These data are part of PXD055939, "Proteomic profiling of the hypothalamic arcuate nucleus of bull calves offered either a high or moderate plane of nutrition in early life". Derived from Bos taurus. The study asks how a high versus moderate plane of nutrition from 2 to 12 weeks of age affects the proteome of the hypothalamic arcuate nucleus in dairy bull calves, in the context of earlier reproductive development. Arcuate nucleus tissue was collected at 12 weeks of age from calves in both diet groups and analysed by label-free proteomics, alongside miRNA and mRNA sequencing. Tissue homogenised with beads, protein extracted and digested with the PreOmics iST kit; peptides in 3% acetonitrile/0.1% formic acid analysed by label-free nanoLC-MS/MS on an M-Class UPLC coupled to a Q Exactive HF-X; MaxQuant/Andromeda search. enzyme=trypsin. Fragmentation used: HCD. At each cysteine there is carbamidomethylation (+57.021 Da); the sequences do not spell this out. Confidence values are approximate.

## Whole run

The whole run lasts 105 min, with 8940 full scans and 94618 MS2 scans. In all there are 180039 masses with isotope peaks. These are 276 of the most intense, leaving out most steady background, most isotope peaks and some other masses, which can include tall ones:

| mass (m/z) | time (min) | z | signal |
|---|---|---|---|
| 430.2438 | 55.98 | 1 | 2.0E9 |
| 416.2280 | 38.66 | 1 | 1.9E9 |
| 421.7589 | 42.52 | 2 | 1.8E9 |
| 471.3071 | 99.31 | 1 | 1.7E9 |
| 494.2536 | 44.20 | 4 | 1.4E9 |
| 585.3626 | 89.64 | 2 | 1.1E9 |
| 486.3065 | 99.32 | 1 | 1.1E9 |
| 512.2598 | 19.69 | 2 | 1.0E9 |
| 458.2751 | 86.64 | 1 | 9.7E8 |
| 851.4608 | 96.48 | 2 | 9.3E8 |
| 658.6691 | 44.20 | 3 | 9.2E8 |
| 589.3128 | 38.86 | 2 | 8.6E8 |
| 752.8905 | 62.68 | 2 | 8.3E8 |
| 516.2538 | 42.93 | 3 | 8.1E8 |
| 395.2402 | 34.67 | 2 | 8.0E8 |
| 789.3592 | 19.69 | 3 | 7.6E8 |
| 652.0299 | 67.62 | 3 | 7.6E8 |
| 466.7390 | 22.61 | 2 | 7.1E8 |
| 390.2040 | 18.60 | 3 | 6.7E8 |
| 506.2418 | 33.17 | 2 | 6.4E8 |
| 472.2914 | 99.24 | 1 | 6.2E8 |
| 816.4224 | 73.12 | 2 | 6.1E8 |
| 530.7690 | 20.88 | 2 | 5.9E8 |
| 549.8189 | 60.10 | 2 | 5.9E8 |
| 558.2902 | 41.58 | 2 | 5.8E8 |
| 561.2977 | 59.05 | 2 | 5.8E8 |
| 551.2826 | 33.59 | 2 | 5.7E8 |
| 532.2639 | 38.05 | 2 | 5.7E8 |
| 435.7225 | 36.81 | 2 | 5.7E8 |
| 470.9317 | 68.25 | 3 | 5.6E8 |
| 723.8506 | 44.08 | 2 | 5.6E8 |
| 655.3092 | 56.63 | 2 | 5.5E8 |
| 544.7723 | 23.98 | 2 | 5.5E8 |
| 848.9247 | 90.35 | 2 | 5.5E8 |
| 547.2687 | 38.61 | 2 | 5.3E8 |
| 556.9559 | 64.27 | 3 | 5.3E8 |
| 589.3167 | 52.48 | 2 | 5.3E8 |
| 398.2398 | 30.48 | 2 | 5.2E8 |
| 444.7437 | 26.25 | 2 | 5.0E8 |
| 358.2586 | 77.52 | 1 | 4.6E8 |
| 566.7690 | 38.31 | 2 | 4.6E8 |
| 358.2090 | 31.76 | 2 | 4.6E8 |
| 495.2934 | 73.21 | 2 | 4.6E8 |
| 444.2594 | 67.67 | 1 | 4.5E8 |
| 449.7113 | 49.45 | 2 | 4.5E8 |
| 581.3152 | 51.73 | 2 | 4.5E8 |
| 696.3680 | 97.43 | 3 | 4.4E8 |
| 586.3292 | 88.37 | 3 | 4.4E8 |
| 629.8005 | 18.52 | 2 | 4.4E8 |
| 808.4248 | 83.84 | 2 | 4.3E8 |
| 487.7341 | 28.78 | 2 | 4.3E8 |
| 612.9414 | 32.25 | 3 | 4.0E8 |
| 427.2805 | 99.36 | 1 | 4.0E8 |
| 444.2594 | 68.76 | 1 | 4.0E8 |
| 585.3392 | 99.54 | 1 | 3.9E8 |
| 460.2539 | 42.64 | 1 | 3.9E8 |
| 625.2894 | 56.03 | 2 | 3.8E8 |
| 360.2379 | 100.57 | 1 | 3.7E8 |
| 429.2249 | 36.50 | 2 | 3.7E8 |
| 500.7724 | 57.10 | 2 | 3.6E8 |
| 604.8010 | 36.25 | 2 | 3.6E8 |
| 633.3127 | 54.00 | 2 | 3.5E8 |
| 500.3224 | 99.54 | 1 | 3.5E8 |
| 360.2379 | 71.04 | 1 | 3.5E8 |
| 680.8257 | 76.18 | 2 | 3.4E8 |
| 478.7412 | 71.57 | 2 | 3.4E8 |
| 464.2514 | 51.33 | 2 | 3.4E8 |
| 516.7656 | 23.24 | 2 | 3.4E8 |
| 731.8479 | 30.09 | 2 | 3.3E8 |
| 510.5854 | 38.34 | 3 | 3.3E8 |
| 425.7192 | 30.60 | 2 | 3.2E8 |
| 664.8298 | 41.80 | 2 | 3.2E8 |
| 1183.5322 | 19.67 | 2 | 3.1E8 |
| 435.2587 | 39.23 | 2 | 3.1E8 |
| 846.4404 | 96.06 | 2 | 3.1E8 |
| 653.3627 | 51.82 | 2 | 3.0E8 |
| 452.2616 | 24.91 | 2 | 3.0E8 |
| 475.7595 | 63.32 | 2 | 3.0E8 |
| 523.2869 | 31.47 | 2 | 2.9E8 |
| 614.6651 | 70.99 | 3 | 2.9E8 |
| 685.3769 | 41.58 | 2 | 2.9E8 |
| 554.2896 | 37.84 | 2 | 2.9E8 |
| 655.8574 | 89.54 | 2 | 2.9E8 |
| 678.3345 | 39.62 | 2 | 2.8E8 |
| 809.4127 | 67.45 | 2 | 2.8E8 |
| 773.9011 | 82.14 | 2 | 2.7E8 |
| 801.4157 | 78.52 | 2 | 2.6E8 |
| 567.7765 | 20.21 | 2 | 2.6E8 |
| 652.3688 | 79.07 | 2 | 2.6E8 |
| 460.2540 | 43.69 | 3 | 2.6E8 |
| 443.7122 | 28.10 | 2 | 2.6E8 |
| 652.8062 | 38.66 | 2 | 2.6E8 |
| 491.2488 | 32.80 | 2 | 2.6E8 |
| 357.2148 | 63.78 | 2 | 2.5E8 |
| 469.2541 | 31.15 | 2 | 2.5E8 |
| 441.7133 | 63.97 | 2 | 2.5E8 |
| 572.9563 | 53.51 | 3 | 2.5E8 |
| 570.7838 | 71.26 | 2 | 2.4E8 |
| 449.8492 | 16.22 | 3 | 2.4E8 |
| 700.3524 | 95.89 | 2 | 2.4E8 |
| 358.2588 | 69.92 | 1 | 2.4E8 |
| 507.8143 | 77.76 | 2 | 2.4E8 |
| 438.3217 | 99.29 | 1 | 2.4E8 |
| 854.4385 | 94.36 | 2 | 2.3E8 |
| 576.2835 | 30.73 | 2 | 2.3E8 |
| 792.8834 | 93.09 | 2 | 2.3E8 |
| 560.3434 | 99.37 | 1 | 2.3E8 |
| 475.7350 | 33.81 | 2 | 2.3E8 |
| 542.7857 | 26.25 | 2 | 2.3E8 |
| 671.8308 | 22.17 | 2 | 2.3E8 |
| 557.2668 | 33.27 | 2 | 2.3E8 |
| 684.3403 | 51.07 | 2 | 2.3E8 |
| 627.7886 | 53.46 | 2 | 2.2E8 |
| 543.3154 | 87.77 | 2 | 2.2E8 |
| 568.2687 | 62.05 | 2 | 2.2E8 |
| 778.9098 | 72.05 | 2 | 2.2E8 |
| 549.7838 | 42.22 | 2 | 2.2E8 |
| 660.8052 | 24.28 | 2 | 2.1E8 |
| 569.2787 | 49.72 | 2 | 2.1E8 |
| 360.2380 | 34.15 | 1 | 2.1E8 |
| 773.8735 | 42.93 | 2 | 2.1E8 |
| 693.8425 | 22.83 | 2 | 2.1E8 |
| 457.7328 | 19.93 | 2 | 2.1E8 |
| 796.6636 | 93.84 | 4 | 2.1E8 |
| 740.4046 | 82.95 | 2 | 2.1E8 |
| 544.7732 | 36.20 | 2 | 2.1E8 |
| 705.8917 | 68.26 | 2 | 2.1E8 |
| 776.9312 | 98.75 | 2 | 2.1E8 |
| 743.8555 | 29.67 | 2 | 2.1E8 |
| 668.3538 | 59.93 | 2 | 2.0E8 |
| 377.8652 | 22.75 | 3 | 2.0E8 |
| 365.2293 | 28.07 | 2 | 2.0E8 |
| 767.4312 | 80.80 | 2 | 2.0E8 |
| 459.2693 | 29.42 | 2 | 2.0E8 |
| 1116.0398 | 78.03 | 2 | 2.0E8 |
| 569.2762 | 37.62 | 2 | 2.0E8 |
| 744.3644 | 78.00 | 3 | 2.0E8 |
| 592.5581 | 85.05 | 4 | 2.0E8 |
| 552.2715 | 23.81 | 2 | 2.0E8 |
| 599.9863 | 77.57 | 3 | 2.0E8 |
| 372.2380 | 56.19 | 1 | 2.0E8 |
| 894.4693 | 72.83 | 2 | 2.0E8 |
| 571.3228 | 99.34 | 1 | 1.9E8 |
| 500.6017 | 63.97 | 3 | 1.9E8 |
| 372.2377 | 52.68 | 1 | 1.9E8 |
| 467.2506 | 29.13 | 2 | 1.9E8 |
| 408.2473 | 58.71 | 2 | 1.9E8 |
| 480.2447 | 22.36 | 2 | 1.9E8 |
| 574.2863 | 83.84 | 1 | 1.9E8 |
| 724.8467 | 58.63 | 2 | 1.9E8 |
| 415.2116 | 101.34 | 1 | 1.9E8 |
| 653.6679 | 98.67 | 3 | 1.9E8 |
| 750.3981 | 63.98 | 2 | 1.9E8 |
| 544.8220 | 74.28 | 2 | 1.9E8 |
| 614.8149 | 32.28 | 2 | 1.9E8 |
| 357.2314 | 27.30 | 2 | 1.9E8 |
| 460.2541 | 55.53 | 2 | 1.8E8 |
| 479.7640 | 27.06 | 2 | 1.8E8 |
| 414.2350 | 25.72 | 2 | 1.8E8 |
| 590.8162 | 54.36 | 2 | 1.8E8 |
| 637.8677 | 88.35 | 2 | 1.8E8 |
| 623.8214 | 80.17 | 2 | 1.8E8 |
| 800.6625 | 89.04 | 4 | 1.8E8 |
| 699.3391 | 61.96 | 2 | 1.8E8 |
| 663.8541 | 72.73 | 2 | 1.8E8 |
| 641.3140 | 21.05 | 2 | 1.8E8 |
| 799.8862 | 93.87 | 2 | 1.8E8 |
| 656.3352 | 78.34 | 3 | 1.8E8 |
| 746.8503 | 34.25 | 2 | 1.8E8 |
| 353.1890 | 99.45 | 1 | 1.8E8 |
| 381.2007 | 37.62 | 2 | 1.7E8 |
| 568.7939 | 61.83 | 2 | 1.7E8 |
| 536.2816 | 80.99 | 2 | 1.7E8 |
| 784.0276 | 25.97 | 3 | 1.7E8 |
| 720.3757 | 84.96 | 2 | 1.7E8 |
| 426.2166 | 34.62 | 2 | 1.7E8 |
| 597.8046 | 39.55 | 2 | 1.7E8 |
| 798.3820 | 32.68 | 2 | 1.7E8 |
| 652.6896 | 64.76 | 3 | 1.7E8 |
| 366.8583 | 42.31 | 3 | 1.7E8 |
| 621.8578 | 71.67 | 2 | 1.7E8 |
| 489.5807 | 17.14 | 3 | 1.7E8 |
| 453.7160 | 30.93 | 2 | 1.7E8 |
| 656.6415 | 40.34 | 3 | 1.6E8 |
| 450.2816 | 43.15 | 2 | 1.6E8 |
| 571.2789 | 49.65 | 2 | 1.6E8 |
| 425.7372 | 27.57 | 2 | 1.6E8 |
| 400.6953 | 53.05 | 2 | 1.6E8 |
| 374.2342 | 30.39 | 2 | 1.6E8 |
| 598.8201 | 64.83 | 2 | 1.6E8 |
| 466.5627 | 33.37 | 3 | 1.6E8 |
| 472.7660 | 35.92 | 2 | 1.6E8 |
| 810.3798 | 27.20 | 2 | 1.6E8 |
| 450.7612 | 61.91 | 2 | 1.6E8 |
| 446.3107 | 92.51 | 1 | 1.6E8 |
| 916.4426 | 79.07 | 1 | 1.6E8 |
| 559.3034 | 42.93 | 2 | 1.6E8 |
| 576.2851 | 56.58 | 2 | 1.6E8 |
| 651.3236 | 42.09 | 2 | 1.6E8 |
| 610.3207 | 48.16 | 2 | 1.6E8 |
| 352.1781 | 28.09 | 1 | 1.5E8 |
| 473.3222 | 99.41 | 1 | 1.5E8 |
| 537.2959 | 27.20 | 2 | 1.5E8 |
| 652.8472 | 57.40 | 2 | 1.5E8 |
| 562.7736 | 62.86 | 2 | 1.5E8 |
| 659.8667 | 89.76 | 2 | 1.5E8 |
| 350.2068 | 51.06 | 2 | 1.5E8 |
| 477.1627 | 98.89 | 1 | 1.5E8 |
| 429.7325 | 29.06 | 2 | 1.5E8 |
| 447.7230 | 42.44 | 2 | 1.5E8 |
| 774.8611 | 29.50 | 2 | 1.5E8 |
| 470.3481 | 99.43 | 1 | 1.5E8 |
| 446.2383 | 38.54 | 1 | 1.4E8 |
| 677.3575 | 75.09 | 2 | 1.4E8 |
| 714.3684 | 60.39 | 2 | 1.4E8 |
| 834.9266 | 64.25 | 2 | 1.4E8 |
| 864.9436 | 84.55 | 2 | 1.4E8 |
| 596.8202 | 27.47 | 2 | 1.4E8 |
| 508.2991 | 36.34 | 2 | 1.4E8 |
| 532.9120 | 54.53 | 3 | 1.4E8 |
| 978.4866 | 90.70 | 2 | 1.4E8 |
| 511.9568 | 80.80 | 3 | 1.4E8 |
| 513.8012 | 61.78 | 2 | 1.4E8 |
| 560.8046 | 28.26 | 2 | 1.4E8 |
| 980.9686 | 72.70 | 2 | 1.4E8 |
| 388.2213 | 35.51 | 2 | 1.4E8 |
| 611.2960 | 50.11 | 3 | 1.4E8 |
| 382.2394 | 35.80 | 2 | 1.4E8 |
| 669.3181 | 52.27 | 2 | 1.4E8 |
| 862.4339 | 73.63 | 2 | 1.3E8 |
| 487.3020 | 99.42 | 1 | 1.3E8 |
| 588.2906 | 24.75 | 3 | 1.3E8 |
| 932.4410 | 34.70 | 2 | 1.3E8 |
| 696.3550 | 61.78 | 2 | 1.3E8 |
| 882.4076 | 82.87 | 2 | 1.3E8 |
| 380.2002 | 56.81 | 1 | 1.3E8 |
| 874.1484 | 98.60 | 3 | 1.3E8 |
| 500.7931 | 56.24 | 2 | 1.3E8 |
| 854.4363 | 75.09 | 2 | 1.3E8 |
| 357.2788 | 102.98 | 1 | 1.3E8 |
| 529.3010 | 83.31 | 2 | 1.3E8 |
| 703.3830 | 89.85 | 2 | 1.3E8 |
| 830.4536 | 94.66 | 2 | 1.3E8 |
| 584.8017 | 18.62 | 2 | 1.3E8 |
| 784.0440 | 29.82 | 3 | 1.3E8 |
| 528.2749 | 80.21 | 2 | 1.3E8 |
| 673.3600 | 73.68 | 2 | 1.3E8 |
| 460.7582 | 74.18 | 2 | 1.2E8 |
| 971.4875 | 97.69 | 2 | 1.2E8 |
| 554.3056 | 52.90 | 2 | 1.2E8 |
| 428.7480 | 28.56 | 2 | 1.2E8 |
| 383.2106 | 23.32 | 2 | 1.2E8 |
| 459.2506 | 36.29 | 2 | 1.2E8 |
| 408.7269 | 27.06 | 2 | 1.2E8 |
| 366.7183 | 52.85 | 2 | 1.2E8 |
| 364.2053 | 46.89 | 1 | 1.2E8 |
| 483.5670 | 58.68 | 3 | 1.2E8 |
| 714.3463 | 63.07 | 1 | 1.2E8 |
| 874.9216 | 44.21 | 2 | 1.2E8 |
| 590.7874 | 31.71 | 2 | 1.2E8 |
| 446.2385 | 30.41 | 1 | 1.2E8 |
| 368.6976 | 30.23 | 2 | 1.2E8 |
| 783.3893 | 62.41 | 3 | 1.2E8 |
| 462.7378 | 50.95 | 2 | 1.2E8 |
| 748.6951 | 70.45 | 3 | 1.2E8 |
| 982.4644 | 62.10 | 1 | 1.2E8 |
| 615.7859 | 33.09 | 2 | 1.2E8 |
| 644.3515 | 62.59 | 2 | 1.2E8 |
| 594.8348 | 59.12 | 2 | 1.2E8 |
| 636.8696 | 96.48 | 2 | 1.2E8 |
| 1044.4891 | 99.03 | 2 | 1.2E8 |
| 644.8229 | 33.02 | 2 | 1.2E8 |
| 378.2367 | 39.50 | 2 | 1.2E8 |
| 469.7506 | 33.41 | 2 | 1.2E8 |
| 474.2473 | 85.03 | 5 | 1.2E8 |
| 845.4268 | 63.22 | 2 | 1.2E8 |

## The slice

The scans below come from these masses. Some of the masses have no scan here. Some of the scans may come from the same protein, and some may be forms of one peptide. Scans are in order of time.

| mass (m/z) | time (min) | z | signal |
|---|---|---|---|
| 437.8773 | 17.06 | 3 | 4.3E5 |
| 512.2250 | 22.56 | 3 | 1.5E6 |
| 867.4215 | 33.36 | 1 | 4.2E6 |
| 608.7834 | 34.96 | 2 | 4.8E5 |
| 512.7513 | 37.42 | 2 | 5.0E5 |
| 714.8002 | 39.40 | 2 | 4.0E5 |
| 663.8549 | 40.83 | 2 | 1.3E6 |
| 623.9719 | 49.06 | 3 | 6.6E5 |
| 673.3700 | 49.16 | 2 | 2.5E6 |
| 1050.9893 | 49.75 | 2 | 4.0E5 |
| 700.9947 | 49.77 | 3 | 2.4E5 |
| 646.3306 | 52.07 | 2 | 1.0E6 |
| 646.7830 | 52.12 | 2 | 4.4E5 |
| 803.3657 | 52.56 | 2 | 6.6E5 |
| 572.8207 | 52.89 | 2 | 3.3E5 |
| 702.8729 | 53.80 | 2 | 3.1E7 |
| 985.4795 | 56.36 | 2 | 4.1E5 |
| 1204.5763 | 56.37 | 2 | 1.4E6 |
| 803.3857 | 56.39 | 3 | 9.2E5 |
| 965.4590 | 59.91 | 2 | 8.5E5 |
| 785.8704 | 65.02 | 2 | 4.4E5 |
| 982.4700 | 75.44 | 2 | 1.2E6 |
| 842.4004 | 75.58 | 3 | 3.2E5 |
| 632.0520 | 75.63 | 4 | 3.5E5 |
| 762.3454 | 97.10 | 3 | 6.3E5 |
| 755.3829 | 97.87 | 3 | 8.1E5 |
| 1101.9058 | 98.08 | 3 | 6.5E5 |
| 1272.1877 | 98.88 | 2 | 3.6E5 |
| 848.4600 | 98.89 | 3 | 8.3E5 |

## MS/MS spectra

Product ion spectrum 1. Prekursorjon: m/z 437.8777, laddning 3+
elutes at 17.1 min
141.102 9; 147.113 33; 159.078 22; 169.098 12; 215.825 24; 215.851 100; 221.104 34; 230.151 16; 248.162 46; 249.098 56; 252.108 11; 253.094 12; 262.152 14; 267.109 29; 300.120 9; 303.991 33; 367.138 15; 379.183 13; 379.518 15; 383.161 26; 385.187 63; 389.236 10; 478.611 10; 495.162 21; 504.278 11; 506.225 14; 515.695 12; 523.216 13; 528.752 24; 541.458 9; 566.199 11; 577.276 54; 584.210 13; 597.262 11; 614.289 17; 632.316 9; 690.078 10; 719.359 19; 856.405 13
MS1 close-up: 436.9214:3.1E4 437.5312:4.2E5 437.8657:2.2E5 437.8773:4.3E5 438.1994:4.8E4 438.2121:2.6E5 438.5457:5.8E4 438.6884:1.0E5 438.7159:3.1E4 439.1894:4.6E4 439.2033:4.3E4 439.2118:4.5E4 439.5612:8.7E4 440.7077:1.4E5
Explained peaks:
147.113: y1
159.078: b2
385.187: y10^3
389.236: y3
528.752: y9^2
577.276: y10^2
632.316: y5
719.359: y6
856.405: y7
Likeliest peptide: ASPAEHSQDLEK
Confidence in the match: confident
Competing matches: none close
From: Zinc finger CCCH-type containing, antiviral 1 like (ZC3HAV1L, A0A3Q1M007)

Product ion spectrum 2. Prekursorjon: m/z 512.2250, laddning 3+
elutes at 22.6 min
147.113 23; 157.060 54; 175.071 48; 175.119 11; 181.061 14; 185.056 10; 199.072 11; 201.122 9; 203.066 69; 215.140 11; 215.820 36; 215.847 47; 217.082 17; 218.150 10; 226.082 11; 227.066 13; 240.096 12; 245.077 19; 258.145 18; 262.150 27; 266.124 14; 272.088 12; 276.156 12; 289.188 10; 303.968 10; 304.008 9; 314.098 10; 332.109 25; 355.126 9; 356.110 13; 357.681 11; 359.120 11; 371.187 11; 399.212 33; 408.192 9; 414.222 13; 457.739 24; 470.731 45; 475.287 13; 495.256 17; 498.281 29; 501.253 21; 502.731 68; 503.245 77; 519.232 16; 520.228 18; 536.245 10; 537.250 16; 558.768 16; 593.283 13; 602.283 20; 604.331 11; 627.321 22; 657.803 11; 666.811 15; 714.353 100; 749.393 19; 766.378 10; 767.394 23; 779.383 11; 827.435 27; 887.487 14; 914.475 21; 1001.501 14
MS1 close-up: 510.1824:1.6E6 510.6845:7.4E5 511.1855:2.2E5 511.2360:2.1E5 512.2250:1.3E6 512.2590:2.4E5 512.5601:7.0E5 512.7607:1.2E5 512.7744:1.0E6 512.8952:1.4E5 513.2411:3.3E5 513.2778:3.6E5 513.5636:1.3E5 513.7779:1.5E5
Explained peaks:
175.071: a2
175.119: y1
185.056: b2-H2O
199.072: int(ES-H2O)
201.122: int(SL)
203.066: b2
217.082: int(ES)
227.066: int(DE-H2O)
245.077: int(DE)
262.150: y2
314.098: b3-H2O
332.109: b3
357.681: y6^2
399.212: y3
414.222: y7^2
457.739: y8^2
498.281: y4
501.253: y9^2
558.768: y10^2
593.283: y11-H2O^2
602.283: y11^2
627.321: y5
657.803: y12-H2O^2
666.811: y12^2
714.353: y6
827.435: y7
914.475: y8
1001.501: y9
Likeliest peptide: SDESDSSLSEVHSR
Confidence in the match: confident
Competing matches: none close
From: a variant or close relative of Kinesin-like protein KIF21A (KIF21A, A0AAA9S5G5)
Probably co-isolated: QQYESVAAK, 2+, precursor 512.26. Ions: y1 147.113, y2 218.150, y3 289.188, y5 475.287, y6 604.331, y7 767.394

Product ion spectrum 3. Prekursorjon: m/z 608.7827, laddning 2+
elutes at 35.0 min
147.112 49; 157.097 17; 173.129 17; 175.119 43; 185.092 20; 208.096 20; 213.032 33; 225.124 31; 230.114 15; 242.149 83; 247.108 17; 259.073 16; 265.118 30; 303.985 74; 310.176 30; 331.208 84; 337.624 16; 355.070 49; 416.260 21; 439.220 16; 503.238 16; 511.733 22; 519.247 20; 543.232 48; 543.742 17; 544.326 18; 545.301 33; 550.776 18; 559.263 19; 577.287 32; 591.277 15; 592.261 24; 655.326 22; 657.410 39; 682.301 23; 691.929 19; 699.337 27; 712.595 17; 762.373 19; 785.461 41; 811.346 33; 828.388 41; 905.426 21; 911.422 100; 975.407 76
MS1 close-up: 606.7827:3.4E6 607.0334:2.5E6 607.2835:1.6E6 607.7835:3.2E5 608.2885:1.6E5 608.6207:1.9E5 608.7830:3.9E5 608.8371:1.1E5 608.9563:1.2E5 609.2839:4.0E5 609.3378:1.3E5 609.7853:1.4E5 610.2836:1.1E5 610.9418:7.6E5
Explained peaks:
147.112: y1
225.124: b2-NH3
242.149: b2
310.176: y2
439.220: y3
543.232: y8-H2O^2
682.301: y5-NH3
699.337: y5
811.346: y6-NH3
828.388: y6
911.422: y7-CH4SO
975.407: y7
Likeliest peptide: LQM[+15.9949]ELM[+15.9949]EYK
Confidence in the match: confident
Competing matches: none close
From: Kinesin-like protein KIF21A (KIF21A, A0AAA9S5G5)

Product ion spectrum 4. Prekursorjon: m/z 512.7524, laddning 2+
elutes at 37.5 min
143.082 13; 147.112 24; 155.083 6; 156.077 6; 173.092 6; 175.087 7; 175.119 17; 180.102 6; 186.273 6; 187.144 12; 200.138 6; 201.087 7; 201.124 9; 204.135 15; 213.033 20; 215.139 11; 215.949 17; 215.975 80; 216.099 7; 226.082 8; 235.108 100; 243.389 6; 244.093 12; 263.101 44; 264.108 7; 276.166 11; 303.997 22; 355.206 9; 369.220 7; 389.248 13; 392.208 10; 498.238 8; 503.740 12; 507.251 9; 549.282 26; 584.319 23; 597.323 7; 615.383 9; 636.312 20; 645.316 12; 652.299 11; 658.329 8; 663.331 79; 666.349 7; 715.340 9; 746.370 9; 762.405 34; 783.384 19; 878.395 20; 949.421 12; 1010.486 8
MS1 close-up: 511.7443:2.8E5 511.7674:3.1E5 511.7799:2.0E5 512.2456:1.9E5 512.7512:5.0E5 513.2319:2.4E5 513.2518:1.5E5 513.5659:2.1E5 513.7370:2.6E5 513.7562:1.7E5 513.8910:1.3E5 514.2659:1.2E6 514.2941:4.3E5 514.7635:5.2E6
Explained peaks:
147.112: y1
204.135: y2
235.108: a2
263.101: b2
392.208: y4
503.740: p-H2O^2
645.316: y7-H2O
663.331: y7
762.405: y8
878.395: b9
Likeliest peptide: DFVGVDSTGK
Confidence in the match: possible
Competing matches: none close
From: Translation initiation factor eIF2B subunit gamma (EIF2B3, A5PJI7), if the peptide is right
Probably co-isolated: ENFSCLTR, 2+, precursor 513.74. Ions: y1 175.119, b2 244.093, y2 276.166, y3 389.248, y4 549.282, y5 636.312, y6 783.384

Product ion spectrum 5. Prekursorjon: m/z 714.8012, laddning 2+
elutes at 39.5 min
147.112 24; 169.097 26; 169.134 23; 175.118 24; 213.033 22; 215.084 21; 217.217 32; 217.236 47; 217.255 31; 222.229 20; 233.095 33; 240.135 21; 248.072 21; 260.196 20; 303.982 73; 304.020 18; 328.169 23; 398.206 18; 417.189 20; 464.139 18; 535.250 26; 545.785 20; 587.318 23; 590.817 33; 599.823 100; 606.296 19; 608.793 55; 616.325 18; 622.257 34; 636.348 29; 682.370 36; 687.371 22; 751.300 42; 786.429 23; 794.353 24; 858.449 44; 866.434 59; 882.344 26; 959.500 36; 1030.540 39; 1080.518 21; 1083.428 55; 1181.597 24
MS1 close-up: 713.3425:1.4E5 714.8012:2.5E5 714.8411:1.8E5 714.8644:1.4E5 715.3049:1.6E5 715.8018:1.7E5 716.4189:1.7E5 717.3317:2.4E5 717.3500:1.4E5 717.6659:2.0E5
Explained peaks:
175.118: y1
215.084: b2-H2O
233.095: b2
328.169: b3-H2O
622.257: y5
751.300: y6
882.344: y7
1083.428: y9
Likeliest peptide: MTISNMEADM[+15.9949]NR
Confidence in the match: confident
Competing matches: none close
From: Kinesin-like protein KIF21A (KIF21A, A0AAA9S5G5)

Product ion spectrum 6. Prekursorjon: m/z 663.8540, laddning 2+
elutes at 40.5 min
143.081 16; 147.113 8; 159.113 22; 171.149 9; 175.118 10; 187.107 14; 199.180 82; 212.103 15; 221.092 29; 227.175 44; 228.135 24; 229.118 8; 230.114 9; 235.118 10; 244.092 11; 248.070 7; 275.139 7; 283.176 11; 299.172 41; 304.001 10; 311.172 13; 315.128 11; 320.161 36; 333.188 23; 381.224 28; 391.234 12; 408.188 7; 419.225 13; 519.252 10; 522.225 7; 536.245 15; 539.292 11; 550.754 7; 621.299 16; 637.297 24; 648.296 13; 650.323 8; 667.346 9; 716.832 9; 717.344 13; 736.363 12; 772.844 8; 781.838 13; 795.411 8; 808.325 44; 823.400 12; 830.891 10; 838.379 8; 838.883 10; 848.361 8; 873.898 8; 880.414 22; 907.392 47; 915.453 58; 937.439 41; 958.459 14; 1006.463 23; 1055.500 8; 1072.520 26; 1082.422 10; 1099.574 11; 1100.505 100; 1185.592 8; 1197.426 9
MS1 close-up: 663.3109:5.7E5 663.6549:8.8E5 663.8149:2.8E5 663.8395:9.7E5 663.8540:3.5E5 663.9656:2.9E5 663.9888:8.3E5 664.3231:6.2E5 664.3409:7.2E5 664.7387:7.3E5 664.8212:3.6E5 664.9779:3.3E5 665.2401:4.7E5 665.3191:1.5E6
Explained peaks:
175.118: y1
228.135: b2
299.172: b3
333.188: y3
519.252: y5
915.453: y9
1099.574: y11
Likeliest peptide: VQALPTPTAN[+0.9840]GTR
Confidence in the match: confident
Competing matches: none close
From: Kinesin-like protein KIF21A (KIF21A, A0AAA9S5G5)

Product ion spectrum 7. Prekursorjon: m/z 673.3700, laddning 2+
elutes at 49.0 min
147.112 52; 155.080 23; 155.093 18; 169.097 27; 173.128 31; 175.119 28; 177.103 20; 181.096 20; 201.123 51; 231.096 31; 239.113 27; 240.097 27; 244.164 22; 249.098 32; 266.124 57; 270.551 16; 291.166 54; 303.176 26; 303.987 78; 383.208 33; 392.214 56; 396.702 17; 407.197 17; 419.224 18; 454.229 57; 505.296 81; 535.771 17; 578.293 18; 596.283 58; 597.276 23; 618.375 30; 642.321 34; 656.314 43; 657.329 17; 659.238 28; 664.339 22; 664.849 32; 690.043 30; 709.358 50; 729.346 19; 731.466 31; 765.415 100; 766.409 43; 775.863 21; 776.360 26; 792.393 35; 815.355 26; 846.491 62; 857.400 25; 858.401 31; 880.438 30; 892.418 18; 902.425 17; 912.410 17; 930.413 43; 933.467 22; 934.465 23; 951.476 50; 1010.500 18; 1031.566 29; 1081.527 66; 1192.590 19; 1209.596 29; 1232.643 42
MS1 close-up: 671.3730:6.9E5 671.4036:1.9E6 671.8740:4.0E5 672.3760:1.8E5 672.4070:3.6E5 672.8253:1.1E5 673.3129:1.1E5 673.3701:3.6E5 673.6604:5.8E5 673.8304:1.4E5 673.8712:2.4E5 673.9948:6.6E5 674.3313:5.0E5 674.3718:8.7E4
Explained peaks:
147.112: y1
173.128: a2
201.123: b2
291.166: y3
392.214: y4
505.296: y5
618.375: y6
664.849: p-NH3^2
731.466: y7
846.491: y8
1031.566: y10
1232.643: y12
Likeliest peptide: ISNGQDLIITGSK
Confidence in the match: confident
Competing matches: none close
From: Kinesin-like protein KIF21A (KIF21A, A0AAA9S5G5)
Probably co-isolated: THSVNGITEEADPTIYSGK, 3+, precursor 673.66. Ions: b2 239.113, y4 454.229, b7 709.358, y7 765.415, y8 880.438, y9 951.476

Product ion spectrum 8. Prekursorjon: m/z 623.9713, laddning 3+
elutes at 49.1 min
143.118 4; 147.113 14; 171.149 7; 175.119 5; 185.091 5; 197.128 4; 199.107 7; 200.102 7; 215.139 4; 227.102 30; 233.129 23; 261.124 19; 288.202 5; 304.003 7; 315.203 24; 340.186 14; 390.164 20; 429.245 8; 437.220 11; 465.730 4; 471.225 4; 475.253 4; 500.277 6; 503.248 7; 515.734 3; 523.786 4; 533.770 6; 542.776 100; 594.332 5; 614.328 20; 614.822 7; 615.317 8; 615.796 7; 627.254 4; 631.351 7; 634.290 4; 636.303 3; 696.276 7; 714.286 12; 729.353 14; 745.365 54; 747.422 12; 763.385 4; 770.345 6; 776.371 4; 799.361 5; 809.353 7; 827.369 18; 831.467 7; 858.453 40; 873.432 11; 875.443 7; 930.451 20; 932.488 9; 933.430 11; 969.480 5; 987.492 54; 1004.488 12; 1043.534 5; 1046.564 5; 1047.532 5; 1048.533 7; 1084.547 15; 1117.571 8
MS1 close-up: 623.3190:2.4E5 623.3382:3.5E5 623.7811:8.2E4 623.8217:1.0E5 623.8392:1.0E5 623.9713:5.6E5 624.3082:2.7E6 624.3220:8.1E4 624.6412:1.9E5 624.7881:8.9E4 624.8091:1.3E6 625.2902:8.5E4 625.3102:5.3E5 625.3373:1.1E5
Explained peaks:
147.113: y1
437.220: y8^2
465.730: y9^2
627.254: b6
696.276: b7-H2O
714.286: b7
776.371: y7
809.353: b8-H2O
827.369: b8
873.432: y8
930.451: y9
1043.534: y10
Likeliest peptide: HM[+15.9949]VGADSLIGPDTQVGEK
Confidence in the match: probable
Competing matches: none close
From: Translation initiation factor eIF2B subunit gamma (EIF2B3, A5PJI7)
Probably co-isolated: YPEIMNANPAK, 2+, precursor 624.31. Ions: b2 261.124, y3 315.203, b3 390.164, y4 429.245, b4 503.248, y6 614.328, b5 634.290, y7 745.365, y8 858.453, y9 987.492, y10 1084.547

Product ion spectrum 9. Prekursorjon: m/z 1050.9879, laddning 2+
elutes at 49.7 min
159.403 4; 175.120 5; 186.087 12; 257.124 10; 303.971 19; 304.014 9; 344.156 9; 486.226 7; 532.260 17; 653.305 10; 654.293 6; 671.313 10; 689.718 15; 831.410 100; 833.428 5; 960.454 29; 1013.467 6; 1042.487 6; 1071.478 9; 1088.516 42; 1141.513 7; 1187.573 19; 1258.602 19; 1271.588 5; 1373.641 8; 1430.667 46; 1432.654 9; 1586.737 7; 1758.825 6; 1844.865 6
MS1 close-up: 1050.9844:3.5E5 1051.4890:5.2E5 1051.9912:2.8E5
Explained peaks:
175.120: y1
186.087: b2
257.124: b3
344.156: b4
532.260: y4
653.305: b9-H2O
654.293: b9-NH3
671.313: b9
831.410: y7
960.454: y8
1013.467: b13
1042.487: p-NH3^2
1071.478: y9-NH3
1088.516: y9
1141.513: b14
1187.573: y10
1258.602: y11
1373.641: y12
1430.667: y13
1586.737: y15
1844.865: y19
Likeliest peptide: NAASGGGGVGDAVQEPTTGNWR
Confidence in the match: confident
Competing matches: none close
From: Dynamin-1-like protein (DNM1L, Q2KIA5)

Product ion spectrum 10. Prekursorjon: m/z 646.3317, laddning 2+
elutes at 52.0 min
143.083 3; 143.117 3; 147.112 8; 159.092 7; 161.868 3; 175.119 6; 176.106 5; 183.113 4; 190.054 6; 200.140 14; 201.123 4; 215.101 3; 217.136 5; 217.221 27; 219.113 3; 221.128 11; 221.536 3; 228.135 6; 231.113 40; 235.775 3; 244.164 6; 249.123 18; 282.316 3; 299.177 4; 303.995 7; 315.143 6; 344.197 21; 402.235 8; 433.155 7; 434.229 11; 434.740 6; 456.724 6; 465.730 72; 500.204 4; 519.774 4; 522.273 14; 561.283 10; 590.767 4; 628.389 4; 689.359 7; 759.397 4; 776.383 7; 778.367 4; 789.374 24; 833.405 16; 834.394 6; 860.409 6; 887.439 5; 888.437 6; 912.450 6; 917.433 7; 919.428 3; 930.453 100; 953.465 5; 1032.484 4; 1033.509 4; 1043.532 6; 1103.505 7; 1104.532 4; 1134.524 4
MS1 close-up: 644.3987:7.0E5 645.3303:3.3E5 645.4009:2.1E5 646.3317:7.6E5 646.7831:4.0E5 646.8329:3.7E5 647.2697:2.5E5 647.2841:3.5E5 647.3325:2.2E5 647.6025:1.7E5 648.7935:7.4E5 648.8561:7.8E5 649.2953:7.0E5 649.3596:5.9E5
Explained peaks:
147.112: y1
221.128: a2
231.113: b2-H2O
249.123: b2
344.197: b3-H2O
402.235: y4
456.724: y10-H2O^2
465.730: y10^2
522.273: y11^2
689.359: y7
776.383: y8
833.405: y9
912.450: y10-H2O
930.453: y10
1043.532: y11
Likeliest peptide: FTLPGSGTEGPTK
Confidence in the match: confident
Competing matches: none close
From: Protein rogdi homolog (ROGDI, Q148F6)

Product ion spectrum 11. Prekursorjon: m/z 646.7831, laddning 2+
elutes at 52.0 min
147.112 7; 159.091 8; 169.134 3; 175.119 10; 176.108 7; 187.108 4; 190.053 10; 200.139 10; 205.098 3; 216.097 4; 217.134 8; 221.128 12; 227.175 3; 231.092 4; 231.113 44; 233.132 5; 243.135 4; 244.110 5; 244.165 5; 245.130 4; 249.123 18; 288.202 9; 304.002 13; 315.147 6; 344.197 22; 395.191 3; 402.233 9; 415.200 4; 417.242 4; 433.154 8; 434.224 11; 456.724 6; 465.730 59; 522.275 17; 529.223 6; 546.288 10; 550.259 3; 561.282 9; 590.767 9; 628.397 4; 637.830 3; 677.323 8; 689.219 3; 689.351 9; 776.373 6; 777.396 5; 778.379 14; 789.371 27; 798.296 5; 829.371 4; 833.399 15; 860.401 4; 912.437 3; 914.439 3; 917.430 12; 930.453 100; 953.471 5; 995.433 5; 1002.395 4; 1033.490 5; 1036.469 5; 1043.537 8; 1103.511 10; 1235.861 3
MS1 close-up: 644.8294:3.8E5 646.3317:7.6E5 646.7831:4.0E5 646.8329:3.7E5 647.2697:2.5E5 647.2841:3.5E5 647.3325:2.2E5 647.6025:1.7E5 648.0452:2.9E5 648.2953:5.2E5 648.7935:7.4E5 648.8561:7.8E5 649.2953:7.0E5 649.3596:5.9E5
Explained peaks:
159.091: imm. W
175.119: y1
190.053: b1
395.191: y7^2
433.154: b3
789.371: y7
917.430: y9
1103.511: y10
Likeliest peptide: [+42.0106]-M[+15.9949]WGAPDESSVR
Confidence in the match: confident
Competing matches: none close
From: Kinesin-like protein KIF21A (KIF21A, A0AAA9S5G5)
Probably co-isolated: FTLPGSGTEGPTK, 2+, precursor 646.33. Ions: y1 147.112, b2 249.123, y4 402.233, y8 776.373, y9 833.399, y10 930.453, y11 1043.537

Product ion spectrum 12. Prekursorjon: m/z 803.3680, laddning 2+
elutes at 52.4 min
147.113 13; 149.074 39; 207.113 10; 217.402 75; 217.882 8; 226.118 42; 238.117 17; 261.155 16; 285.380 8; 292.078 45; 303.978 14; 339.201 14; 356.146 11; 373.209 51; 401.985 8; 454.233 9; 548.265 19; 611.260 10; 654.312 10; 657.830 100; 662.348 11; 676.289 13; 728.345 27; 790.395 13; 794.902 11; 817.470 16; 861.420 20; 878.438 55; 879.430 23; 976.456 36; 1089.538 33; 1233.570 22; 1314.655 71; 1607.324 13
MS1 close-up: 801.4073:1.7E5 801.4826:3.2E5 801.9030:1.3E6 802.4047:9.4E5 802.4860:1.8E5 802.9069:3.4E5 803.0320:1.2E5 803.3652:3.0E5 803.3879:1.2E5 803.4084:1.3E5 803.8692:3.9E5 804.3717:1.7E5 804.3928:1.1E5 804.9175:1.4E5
Explained peaks:
147.113: y1
226.118: int(PQ)
261.155: y2
292.078: b2
339.201: int(PQI)
548.265: y5
654.312: int(PQIDAE)
657.830: y12^2
790.395: y7
861.420: y8
976.456: y9
1089.538: y10
1314.655: y12
Likeliest peptide: MCPQIDAEIATDNK
Confidence in the match: confident
Competing matches: none close
From: Kinesin-like protein KIF21A (KIF21A, A0AAA9S5G5)

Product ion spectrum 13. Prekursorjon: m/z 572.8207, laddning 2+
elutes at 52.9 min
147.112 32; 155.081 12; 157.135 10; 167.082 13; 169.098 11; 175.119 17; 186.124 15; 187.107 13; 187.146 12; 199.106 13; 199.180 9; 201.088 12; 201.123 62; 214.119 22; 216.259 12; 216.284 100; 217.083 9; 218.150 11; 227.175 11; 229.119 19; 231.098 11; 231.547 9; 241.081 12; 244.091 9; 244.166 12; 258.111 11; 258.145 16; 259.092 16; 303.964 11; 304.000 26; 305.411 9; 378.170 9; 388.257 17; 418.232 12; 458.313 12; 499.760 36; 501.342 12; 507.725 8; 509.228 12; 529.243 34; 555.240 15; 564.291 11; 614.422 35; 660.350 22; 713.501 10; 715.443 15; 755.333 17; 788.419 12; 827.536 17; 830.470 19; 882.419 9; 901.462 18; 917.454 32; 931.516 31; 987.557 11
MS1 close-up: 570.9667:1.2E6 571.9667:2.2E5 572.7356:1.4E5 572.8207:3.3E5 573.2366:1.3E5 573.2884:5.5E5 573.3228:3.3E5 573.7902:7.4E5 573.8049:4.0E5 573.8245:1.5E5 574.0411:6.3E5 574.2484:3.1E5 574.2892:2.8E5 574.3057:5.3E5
Explained peaks:
175.119: y1
186.124: a2
214.119: b2
458.313: y4
715.443: y7
830.470: y8
931.516: y9
Likeliest peptide: VNTDGSLVALR
Confidence in the match: probable
Competing matches: none close
From: Cadherin-13 (CDH13, Q3B7N0)

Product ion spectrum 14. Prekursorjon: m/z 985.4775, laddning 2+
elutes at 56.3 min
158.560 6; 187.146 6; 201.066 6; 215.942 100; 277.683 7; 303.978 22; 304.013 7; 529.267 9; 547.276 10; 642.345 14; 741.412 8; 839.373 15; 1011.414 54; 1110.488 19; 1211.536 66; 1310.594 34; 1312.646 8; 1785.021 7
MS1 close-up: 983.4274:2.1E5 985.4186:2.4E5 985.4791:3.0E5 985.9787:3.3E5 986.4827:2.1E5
Explained peaks:
187.146: a2
529.267: b6-H2O
547.276: b6
642.345: b7-H2O
741.412: b8-H2O
839.373: y8
1011.414: y10
1110.488: y11
1211.536: y12
1310.594: y13
Likeliest peptide: TLTSSGLVTVGDACSASTSR
Confidence in the match: probable
Competing matches: none close
From: Kinesin-like protein KIF21A (KIF21A, A0AAA9S5G5)

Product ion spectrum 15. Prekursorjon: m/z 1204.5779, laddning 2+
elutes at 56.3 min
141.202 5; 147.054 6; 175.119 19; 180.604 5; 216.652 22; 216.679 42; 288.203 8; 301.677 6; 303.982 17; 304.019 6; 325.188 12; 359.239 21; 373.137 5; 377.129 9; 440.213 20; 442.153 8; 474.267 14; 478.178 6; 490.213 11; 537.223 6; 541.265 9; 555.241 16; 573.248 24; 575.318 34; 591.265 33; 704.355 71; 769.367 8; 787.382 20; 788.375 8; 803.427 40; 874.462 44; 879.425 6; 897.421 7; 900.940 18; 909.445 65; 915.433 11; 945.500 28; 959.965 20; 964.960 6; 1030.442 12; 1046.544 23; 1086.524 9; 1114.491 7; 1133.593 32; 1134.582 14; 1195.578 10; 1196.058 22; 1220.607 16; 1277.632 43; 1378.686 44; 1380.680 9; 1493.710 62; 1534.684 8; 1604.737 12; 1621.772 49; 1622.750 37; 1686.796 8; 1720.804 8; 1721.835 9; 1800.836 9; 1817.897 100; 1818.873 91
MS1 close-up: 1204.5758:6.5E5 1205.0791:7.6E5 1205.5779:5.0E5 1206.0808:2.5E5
Explained peaks:
175.119: y1
288.203: y2
325.188: int(PVQ)
359.239: y3
377.129: int(SSSD)
440.213: int(PVQD)
474.267: y4
490.213: b5
541.265: int(PVQDT)
573.248: b6-H2O
575.318: y5
591.265: b6
704.355: y6
769.367: b8-H2O
787.382: b8
803.427: y7
874.462: y8
897.421: b9-H2O
900.940: y18-NH3^2
909.445: y18^2
915.433: b9
945.500: y9
959.965: y19^2
1046.544: y10
1114.491: b11-NH3
1133.593: y11
1195.578: p-H2O^2
1196.058: p-NH3^2
1220.607: y12
1277.632: y13
1378.686: y14
1493.710: y15
1534.684: b16
1604.737: y16-NH3
1621.772: y16
1686.796: b18-H2O
1800.836: y18-NH3
1817.897: y18
Likeliest peptide: LSSSDTPVQDTGSSTAAVETDALR
Confidence in the match: confident
Competing matches: none close
From: Kinesin-like protein KIF21A (KIF21A, A0AAA9S5G5)

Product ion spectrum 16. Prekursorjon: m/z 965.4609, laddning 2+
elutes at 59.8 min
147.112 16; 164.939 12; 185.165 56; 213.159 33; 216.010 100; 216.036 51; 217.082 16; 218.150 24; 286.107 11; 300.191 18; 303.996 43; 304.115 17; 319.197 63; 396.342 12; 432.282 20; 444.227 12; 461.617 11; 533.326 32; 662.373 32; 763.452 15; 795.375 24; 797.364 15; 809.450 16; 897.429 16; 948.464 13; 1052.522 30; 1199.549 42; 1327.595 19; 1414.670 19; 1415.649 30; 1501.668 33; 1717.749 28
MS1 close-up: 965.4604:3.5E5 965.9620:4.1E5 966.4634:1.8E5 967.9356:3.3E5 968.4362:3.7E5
Explained peaks:
147.112: y1
185.165: a2
213.159: b2
217.082: int(SE)
218.150: y2
300.191: b3
304.115: int(SES)
319.197: y3
432.282: y4
533.326: y5
662.373: y6
809.450: y7
1052.522: y9
1199.549: y10
1327.595: y11
1414.670: y12
1501.668: y13
1717.749: y15
Likeliest peptide: VISESSQM[+15.9949]NEFETLTAK
Confidence in the match: confident
Competing matches: none close
From: Kinesin-like protein KIF21A (KIF21A, A0AAA9S5G5)

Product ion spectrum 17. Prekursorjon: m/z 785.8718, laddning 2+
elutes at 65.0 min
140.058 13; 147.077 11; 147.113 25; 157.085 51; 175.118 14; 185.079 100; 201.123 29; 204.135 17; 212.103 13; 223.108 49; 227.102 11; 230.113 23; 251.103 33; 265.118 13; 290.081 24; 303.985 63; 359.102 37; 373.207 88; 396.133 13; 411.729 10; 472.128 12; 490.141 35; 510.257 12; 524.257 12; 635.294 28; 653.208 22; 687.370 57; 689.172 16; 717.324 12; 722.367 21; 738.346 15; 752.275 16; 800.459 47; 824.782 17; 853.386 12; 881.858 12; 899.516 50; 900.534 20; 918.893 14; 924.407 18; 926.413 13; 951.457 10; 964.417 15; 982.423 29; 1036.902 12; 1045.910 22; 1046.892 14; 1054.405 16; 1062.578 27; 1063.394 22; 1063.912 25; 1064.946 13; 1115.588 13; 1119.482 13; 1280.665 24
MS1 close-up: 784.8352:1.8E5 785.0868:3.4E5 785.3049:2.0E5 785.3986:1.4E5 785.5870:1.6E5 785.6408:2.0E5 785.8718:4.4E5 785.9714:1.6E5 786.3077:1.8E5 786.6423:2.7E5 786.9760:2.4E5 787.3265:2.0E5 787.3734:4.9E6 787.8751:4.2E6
Explained peaks:
147.113: y1
290.081: b2
359.102: b3-H2O
373.207: y3
490.141: b4-H2O
653.208: b5-H2O
687.370: y7
752.275: b6-H2O
800.459: y8
899.516: y9
1062.578: y10
1280.665: y12
Likeliest peptide: ECSMYVIGGSIPEK as its M+1 isotope
Confidence in the match: confident
Competing matches: none close
From: Omega-amidase NIT2 (NIT2, Q2T9R6)

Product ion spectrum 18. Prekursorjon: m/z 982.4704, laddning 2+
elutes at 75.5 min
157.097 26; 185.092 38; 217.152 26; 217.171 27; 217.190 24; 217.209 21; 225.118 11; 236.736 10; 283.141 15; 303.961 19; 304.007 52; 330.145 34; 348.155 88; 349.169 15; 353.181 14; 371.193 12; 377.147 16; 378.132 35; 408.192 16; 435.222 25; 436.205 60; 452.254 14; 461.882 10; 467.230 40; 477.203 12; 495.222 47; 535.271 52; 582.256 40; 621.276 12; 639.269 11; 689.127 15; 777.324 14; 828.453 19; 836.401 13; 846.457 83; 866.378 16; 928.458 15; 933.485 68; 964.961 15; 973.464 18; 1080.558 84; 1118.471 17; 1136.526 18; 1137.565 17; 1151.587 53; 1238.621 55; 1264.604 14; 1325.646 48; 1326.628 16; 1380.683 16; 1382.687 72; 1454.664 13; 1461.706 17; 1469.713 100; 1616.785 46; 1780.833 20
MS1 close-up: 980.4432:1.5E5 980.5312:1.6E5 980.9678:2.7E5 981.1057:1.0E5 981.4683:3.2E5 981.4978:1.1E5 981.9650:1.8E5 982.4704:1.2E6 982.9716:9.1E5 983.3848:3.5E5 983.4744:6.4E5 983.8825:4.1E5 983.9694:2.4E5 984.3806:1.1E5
Explained peaks:
157.097: a2
185.092: b2
330.145: b3-H2O
348.155: b3
349.169: y3
408.192: int(PYF)
436.205: y4
467.230: a4
495.222: b4
535.271: y5
582.256: b5
621.276: b6-H2O
639.269: b6
828.453: y8-H2O
846.457: y8
866.378: b9-H2O
933.485: y9
973.464: p-H2O^2
1080.558: y10
1118.471: b11
1151.587: y11
1238.621: y12
1325.646: y13
1382.687: y14
1469.713: y15
1616.785: y16
Likeliest peptide: SPYFSGSSAFSPTIVSSDK
Confidence in the match: confident
Competing matches: none close
From: Kinesin-like protein KIF21A (KIF21A, A0AAA9S5G5)

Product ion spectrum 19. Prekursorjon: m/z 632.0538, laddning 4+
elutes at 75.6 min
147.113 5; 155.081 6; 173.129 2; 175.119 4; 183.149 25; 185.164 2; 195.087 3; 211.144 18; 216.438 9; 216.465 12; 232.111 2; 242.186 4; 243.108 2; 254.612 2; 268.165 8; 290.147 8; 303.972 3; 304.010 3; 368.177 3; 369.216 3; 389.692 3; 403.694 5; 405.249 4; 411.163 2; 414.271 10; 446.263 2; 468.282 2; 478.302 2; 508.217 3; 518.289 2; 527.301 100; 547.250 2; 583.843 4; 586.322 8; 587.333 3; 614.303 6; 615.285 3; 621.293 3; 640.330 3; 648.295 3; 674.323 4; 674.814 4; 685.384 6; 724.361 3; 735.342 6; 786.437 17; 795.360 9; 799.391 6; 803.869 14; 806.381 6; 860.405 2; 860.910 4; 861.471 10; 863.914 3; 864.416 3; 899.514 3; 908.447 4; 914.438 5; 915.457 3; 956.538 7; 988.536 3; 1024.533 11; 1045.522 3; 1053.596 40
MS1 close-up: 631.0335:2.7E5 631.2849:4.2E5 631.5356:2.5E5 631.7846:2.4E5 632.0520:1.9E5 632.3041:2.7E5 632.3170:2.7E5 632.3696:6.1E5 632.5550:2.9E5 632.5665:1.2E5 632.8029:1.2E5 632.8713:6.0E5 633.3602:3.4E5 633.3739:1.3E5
Explained peaks:
175.119: y1
195.087: b2
254.612: b5^2
290.147: y2
368.177: b7^2
403.694: b8^2
411.163: b4
508.217: b5
547.250: y5
621.293: b6
648.295: y6
674.323: y12^2
735.342: b7
795.360: y7
803.869: y14^2
806.381: b8
860.405: y15^2
860.910: y15^2 13C
908.447: y8
1045.522: y9
Likeliest peptide: GHESPINAICVNSTHIFTAADDR
Confidence in the match: confident
Competing matches: none close
From: Kinesin-like protein KIF21A (KIF21A, A0AAA9S5G5)

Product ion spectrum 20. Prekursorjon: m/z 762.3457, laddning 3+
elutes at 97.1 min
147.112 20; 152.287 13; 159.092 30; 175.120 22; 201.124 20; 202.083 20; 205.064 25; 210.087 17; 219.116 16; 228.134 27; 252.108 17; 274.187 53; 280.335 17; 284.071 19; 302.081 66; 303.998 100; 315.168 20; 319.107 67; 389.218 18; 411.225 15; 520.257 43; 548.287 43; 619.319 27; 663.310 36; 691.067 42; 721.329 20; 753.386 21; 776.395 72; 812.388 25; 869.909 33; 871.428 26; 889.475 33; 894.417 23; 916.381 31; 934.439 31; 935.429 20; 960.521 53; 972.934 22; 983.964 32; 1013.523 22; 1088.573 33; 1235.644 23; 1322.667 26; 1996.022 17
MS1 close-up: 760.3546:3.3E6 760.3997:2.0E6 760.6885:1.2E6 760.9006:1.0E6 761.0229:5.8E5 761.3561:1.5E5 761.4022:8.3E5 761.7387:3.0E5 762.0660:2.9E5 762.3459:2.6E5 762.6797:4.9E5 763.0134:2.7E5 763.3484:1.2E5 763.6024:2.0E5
Explained peaks:
147.112: y1
159.092: imm. W
205.064: int(GM[+15.9949])
302.081: b3-NH3
319.107: b3
411.225: y3
548.287: y4
663.310: y5
776.395: y6
812.388: y13^2
869.909: y14^2
889.475: y7
934.439: y15^2
960.521: y8
983.964: y16^2
1088.573: y9
1235.644: y10
1322.667: y11
Likeliest peptide: NGM[+15.9949]VEDWDSFQAILDHTYK
Confidence in the match: confident
Competing matches: none close
From: Actin-like protein 6A (ACTL6A, A0AAA9S251)

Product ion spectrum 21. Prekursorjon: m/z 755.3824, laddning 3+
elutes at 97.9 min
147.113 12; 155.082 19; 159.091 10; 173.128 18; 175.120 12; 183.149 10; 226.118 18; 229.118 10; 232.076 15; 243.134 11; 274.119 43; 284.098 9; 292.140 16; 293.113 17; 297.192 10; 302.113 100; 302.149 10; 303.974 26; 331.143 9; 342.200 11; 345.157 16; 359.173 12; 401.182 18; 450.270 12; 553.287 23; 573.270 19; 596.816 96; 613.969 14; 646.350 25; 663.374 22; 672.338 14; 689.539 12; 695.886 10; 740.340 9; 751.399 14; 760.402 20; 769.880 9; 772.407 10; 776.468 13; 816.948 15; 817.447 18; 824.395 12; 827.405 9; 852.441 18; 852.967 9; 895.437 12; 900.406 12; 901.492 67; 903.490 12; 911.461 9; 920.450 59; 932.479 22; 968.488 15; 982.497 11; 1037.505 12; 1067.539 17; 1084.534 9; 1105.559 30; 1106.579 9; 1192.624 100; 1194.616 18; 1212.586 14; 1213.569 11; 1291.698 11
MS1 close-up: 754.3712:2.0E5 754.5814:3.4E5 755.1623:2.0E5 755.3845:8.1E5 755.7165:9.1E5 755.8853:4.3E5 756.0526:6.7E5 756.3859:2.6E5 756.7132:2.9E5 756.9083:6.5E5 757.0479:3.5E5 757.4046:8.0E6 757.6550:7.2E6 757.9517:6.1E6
Explained peaks:
155.082: int(PG)
159.091: imm. W
175.120: y1
229.118: int(EV)
232.076: int(CA)
243.134: int(LE)
274.119: a2
292.140: int(PGH)
302.113: b2
331.143: int(VCA)
342.200: int(LEV)
345.157: int(CAL)
401.182: b3
596.816: y11^2
646.350: y12^2
695.886: y13^2
751.399: y14-H2O^2
760.402: y14^2
816.948: y15^2
817.447: y15^2 13C
901.492: y8
932.479: y17^2
1192.624: y11
1291.698: y12
Likeliest peptide: DWVCALEVVPGHPVLLSGCR
Confidence in the match: probable
Competing matches: none close
From: Kinesin-like protein KIF21A (KIF21A, A0AAA9S5G5)

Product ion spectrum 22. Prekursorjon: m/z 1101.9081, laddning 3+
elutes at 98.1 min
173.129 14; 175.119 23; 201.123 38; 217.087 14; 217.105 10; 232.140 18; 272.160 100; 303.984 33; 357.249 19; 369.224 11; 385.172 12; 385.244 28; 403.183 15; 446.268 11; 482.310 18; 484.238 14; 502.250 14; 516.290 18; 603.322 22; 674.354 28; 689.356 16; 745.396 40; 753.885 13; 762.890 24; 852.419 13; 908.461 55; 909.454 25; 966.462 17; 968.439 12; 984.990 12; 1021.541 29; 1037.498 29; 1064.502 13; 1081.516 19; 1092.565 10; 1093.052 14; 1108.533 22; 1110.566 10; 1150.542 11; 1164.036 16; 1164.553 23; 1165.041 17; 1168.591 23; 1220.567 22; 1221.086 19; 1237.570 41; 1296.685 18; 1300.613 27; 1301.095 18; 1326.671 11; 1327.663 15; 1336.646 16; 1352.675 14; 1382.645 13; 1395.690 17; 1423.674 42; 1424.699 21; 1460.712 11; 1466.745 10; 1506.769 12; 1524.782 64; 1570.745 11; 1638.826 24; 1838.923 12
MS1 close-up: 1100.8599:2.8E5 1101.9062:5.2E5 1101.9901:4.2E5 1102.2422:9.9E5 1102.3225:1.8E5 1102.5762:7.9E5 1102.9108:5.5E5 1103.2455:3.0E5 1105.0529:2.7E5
Explained peaks:
173.129: a2
175.119: y1
201.123: b2
272.160: b3
357.249: a4
385.244: b4
516.290: y5
603.322: y6
674.354: y7
745.396: y8
753.885: y15-H2O^2
762.890: y15^2
852.419: b9-NH3
908.461: y9
1021.541: y10
1092.565: b11-H2O
1110.566: b11
1168.591: y11
1326.671: y13
1327.663: y13 13C
1352.675: b13
1506.769: y15-H2O
1524.782: y15
1638.826: y16
1838.923: y18
Likeliest peptide: TVAIPSGENQINQISLNPTGTFLYAASGNAVR
Confidence in the match: confident
Competing matches: none close
From: Kinesin-like protein KIF21A (KIF21A, A0AAA9S5G5)
Probably co-isolated: EMEENFSVEAANYQDTIGR, 2+, precursor 1101.98. Ions: y2 232.140, y6 689.356, y8 966.462, y9 1037.498, y10 1108.533, y12 1336.646, y13 1423.674, y14 1570.745

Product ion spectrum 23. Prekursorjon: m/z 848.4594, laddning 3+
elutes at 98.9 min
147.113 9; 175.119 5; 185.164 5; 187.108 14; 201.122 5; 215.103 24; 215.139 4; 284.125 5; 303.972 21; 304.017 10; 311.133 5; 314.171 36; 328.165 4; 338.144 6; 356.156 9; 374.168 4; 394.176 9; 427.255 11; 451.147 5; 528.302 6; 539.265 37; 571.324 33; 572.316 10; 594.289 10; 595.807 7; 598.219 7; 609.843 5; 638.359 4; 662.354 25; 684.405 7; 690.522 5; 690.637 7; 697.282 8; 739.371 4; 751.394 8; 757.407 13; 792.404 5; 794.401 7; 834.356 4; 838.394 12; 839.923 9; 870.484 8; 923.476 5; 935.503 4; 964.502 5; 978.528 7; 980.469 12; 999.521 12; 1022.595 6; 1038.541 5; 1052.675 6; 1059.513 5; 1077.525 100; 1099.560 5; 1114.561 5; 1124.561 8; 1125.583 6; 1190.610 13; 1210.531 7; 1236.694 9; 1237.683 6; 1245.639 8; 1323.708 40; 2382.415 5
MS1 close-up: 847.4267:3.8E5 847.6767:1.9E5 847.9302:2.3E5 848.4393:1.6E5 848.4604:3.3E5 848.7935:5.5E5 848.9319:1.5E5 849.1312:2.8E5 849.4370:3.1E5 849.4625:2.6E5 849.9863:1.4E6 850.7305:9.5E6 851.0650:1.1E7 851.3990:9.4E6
Explained peaks:
147.113: y1
187.108: a2
201.122: int(LS)
215.103: b2
215.139: int(LT)
284.125: int(PGE)
314.171: b3
394.176: y3
427.255: b4
528.302: b5
539.265: y10^2
594.289: y5
595.807: y11^2
757.407: b7
794.401: y7
935.503: y18-H2O^2
980.469: y9
1059.513: y10-H2O
1077.525: y10
1190.610: y11
1236.694: b12-H2O
Likeliest peptide: DVVLTQTPLSLSVIPGETVSISCK
Confidence in the match: confident
Competing matches: none close
From: IGK protein (IGK, B0JYP6)

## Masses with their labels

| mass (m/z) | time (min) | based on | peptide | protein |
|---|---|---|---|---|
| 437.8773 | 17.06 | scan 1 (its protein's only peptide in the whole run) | ASPAEHSQDLEK | ZC3HAV1L (rests on one peptide) |
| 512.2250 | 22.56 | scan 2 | SDESDSSLSEVHSR | a variant or close relative of KIF21A |
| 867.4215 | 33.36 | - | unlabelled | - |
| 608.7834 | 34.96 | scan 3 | LQM[+15.9949]ELM[+15.9949]EYK | KIF21A |
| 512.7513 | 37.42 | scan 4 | DFVGVDSTGK (uncertain) | EIF2B3, if the peptide is right |
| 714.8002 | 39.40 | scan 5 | MTISNMEADM[+15.9949]NR | KIF21A |
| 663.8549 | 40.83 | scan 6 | VQALPTPTAN[+0.9840]GTR | KIF21A |
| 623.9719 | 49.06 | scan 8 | HM[+15.9949]VGADSLIGPDTQVGEK | EIF2B3 |
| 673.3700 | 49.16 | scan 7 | ISNGQDLIITGSK | KIF21A |
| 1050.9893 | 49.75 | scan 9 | NAASGGGGVGDAVQEPTTGNWR | DNM1L |
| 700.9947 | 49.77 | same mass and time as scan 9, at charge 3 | NAASGGGGVGDAVQEPTTGNWR | DNM1L |
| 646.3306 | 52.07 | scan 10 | FTLPGSGTEGPTK | ROGDI |
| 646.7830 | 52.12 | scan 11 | [+42.0106]-M[+15.9949]WGAPDESSVR | KIF21A |
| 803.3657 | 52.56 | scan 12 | MCPQIDAEIATDNK | KIF21A |
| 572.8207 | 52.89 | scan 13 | VNTDGSLVALR | CDH13 |
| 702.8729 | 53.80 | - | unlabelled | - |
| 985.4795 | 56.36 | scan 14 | TLTSSGLVTVGDACSASTSR | KIF21A |
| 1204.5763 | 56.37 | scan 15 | LSSSDTPVQDTGSSTAAVETDALR | KIF21A |
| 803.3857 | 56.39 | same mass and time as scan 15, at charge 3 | LSSSDTPVQDTGSSTAAVETDALR | KIF21A |
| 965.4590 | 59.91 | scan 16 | VISESSQM[+15.9949]NEFETLTAK | KIF21A |
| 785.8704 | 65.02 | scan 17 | ECSMYVIGGSIPEK as its M+1 isotope | NIT2 |
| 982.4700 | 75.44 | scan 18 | SPYFSGSSAFSPTIVSSDK | KIF21A |
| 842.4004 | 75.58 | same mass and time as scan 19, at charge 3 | GHESPINAICVNSTHIFTAADDR | KIF21A |
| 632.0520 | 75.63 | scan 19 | GHESPINAICVNSTHIFTAADDR | KIF21A |
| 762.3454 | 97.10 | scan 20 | NGM[+15.9949]VEDWDSFQAILDHTYK | ACTL6A |
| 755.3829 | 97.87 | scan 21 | DWVCALEVVPGHPVLLSGCR | KIF21A |
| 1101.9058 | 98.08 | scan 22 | TVAIPSGENQINQISLNPTGTFLYAASGNAVR | KIF21A |
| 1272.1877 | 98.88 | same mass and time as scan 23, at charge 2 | DVVLTQTPLSLSVIPGETVSISCK | IGK |
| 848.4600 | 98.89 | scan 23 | DVVLTQTPLSLSVIPGETVSISCK | IGK |

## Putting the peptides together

- Scans 2, 3, 5, 6, 7, 11, 12, 14, 15, 16, 18, 19, 21 and 22: 14 peptides of Kinesin-like protein KIF21A (KIF21A, A0AAA9S5G5) or of its close relatives.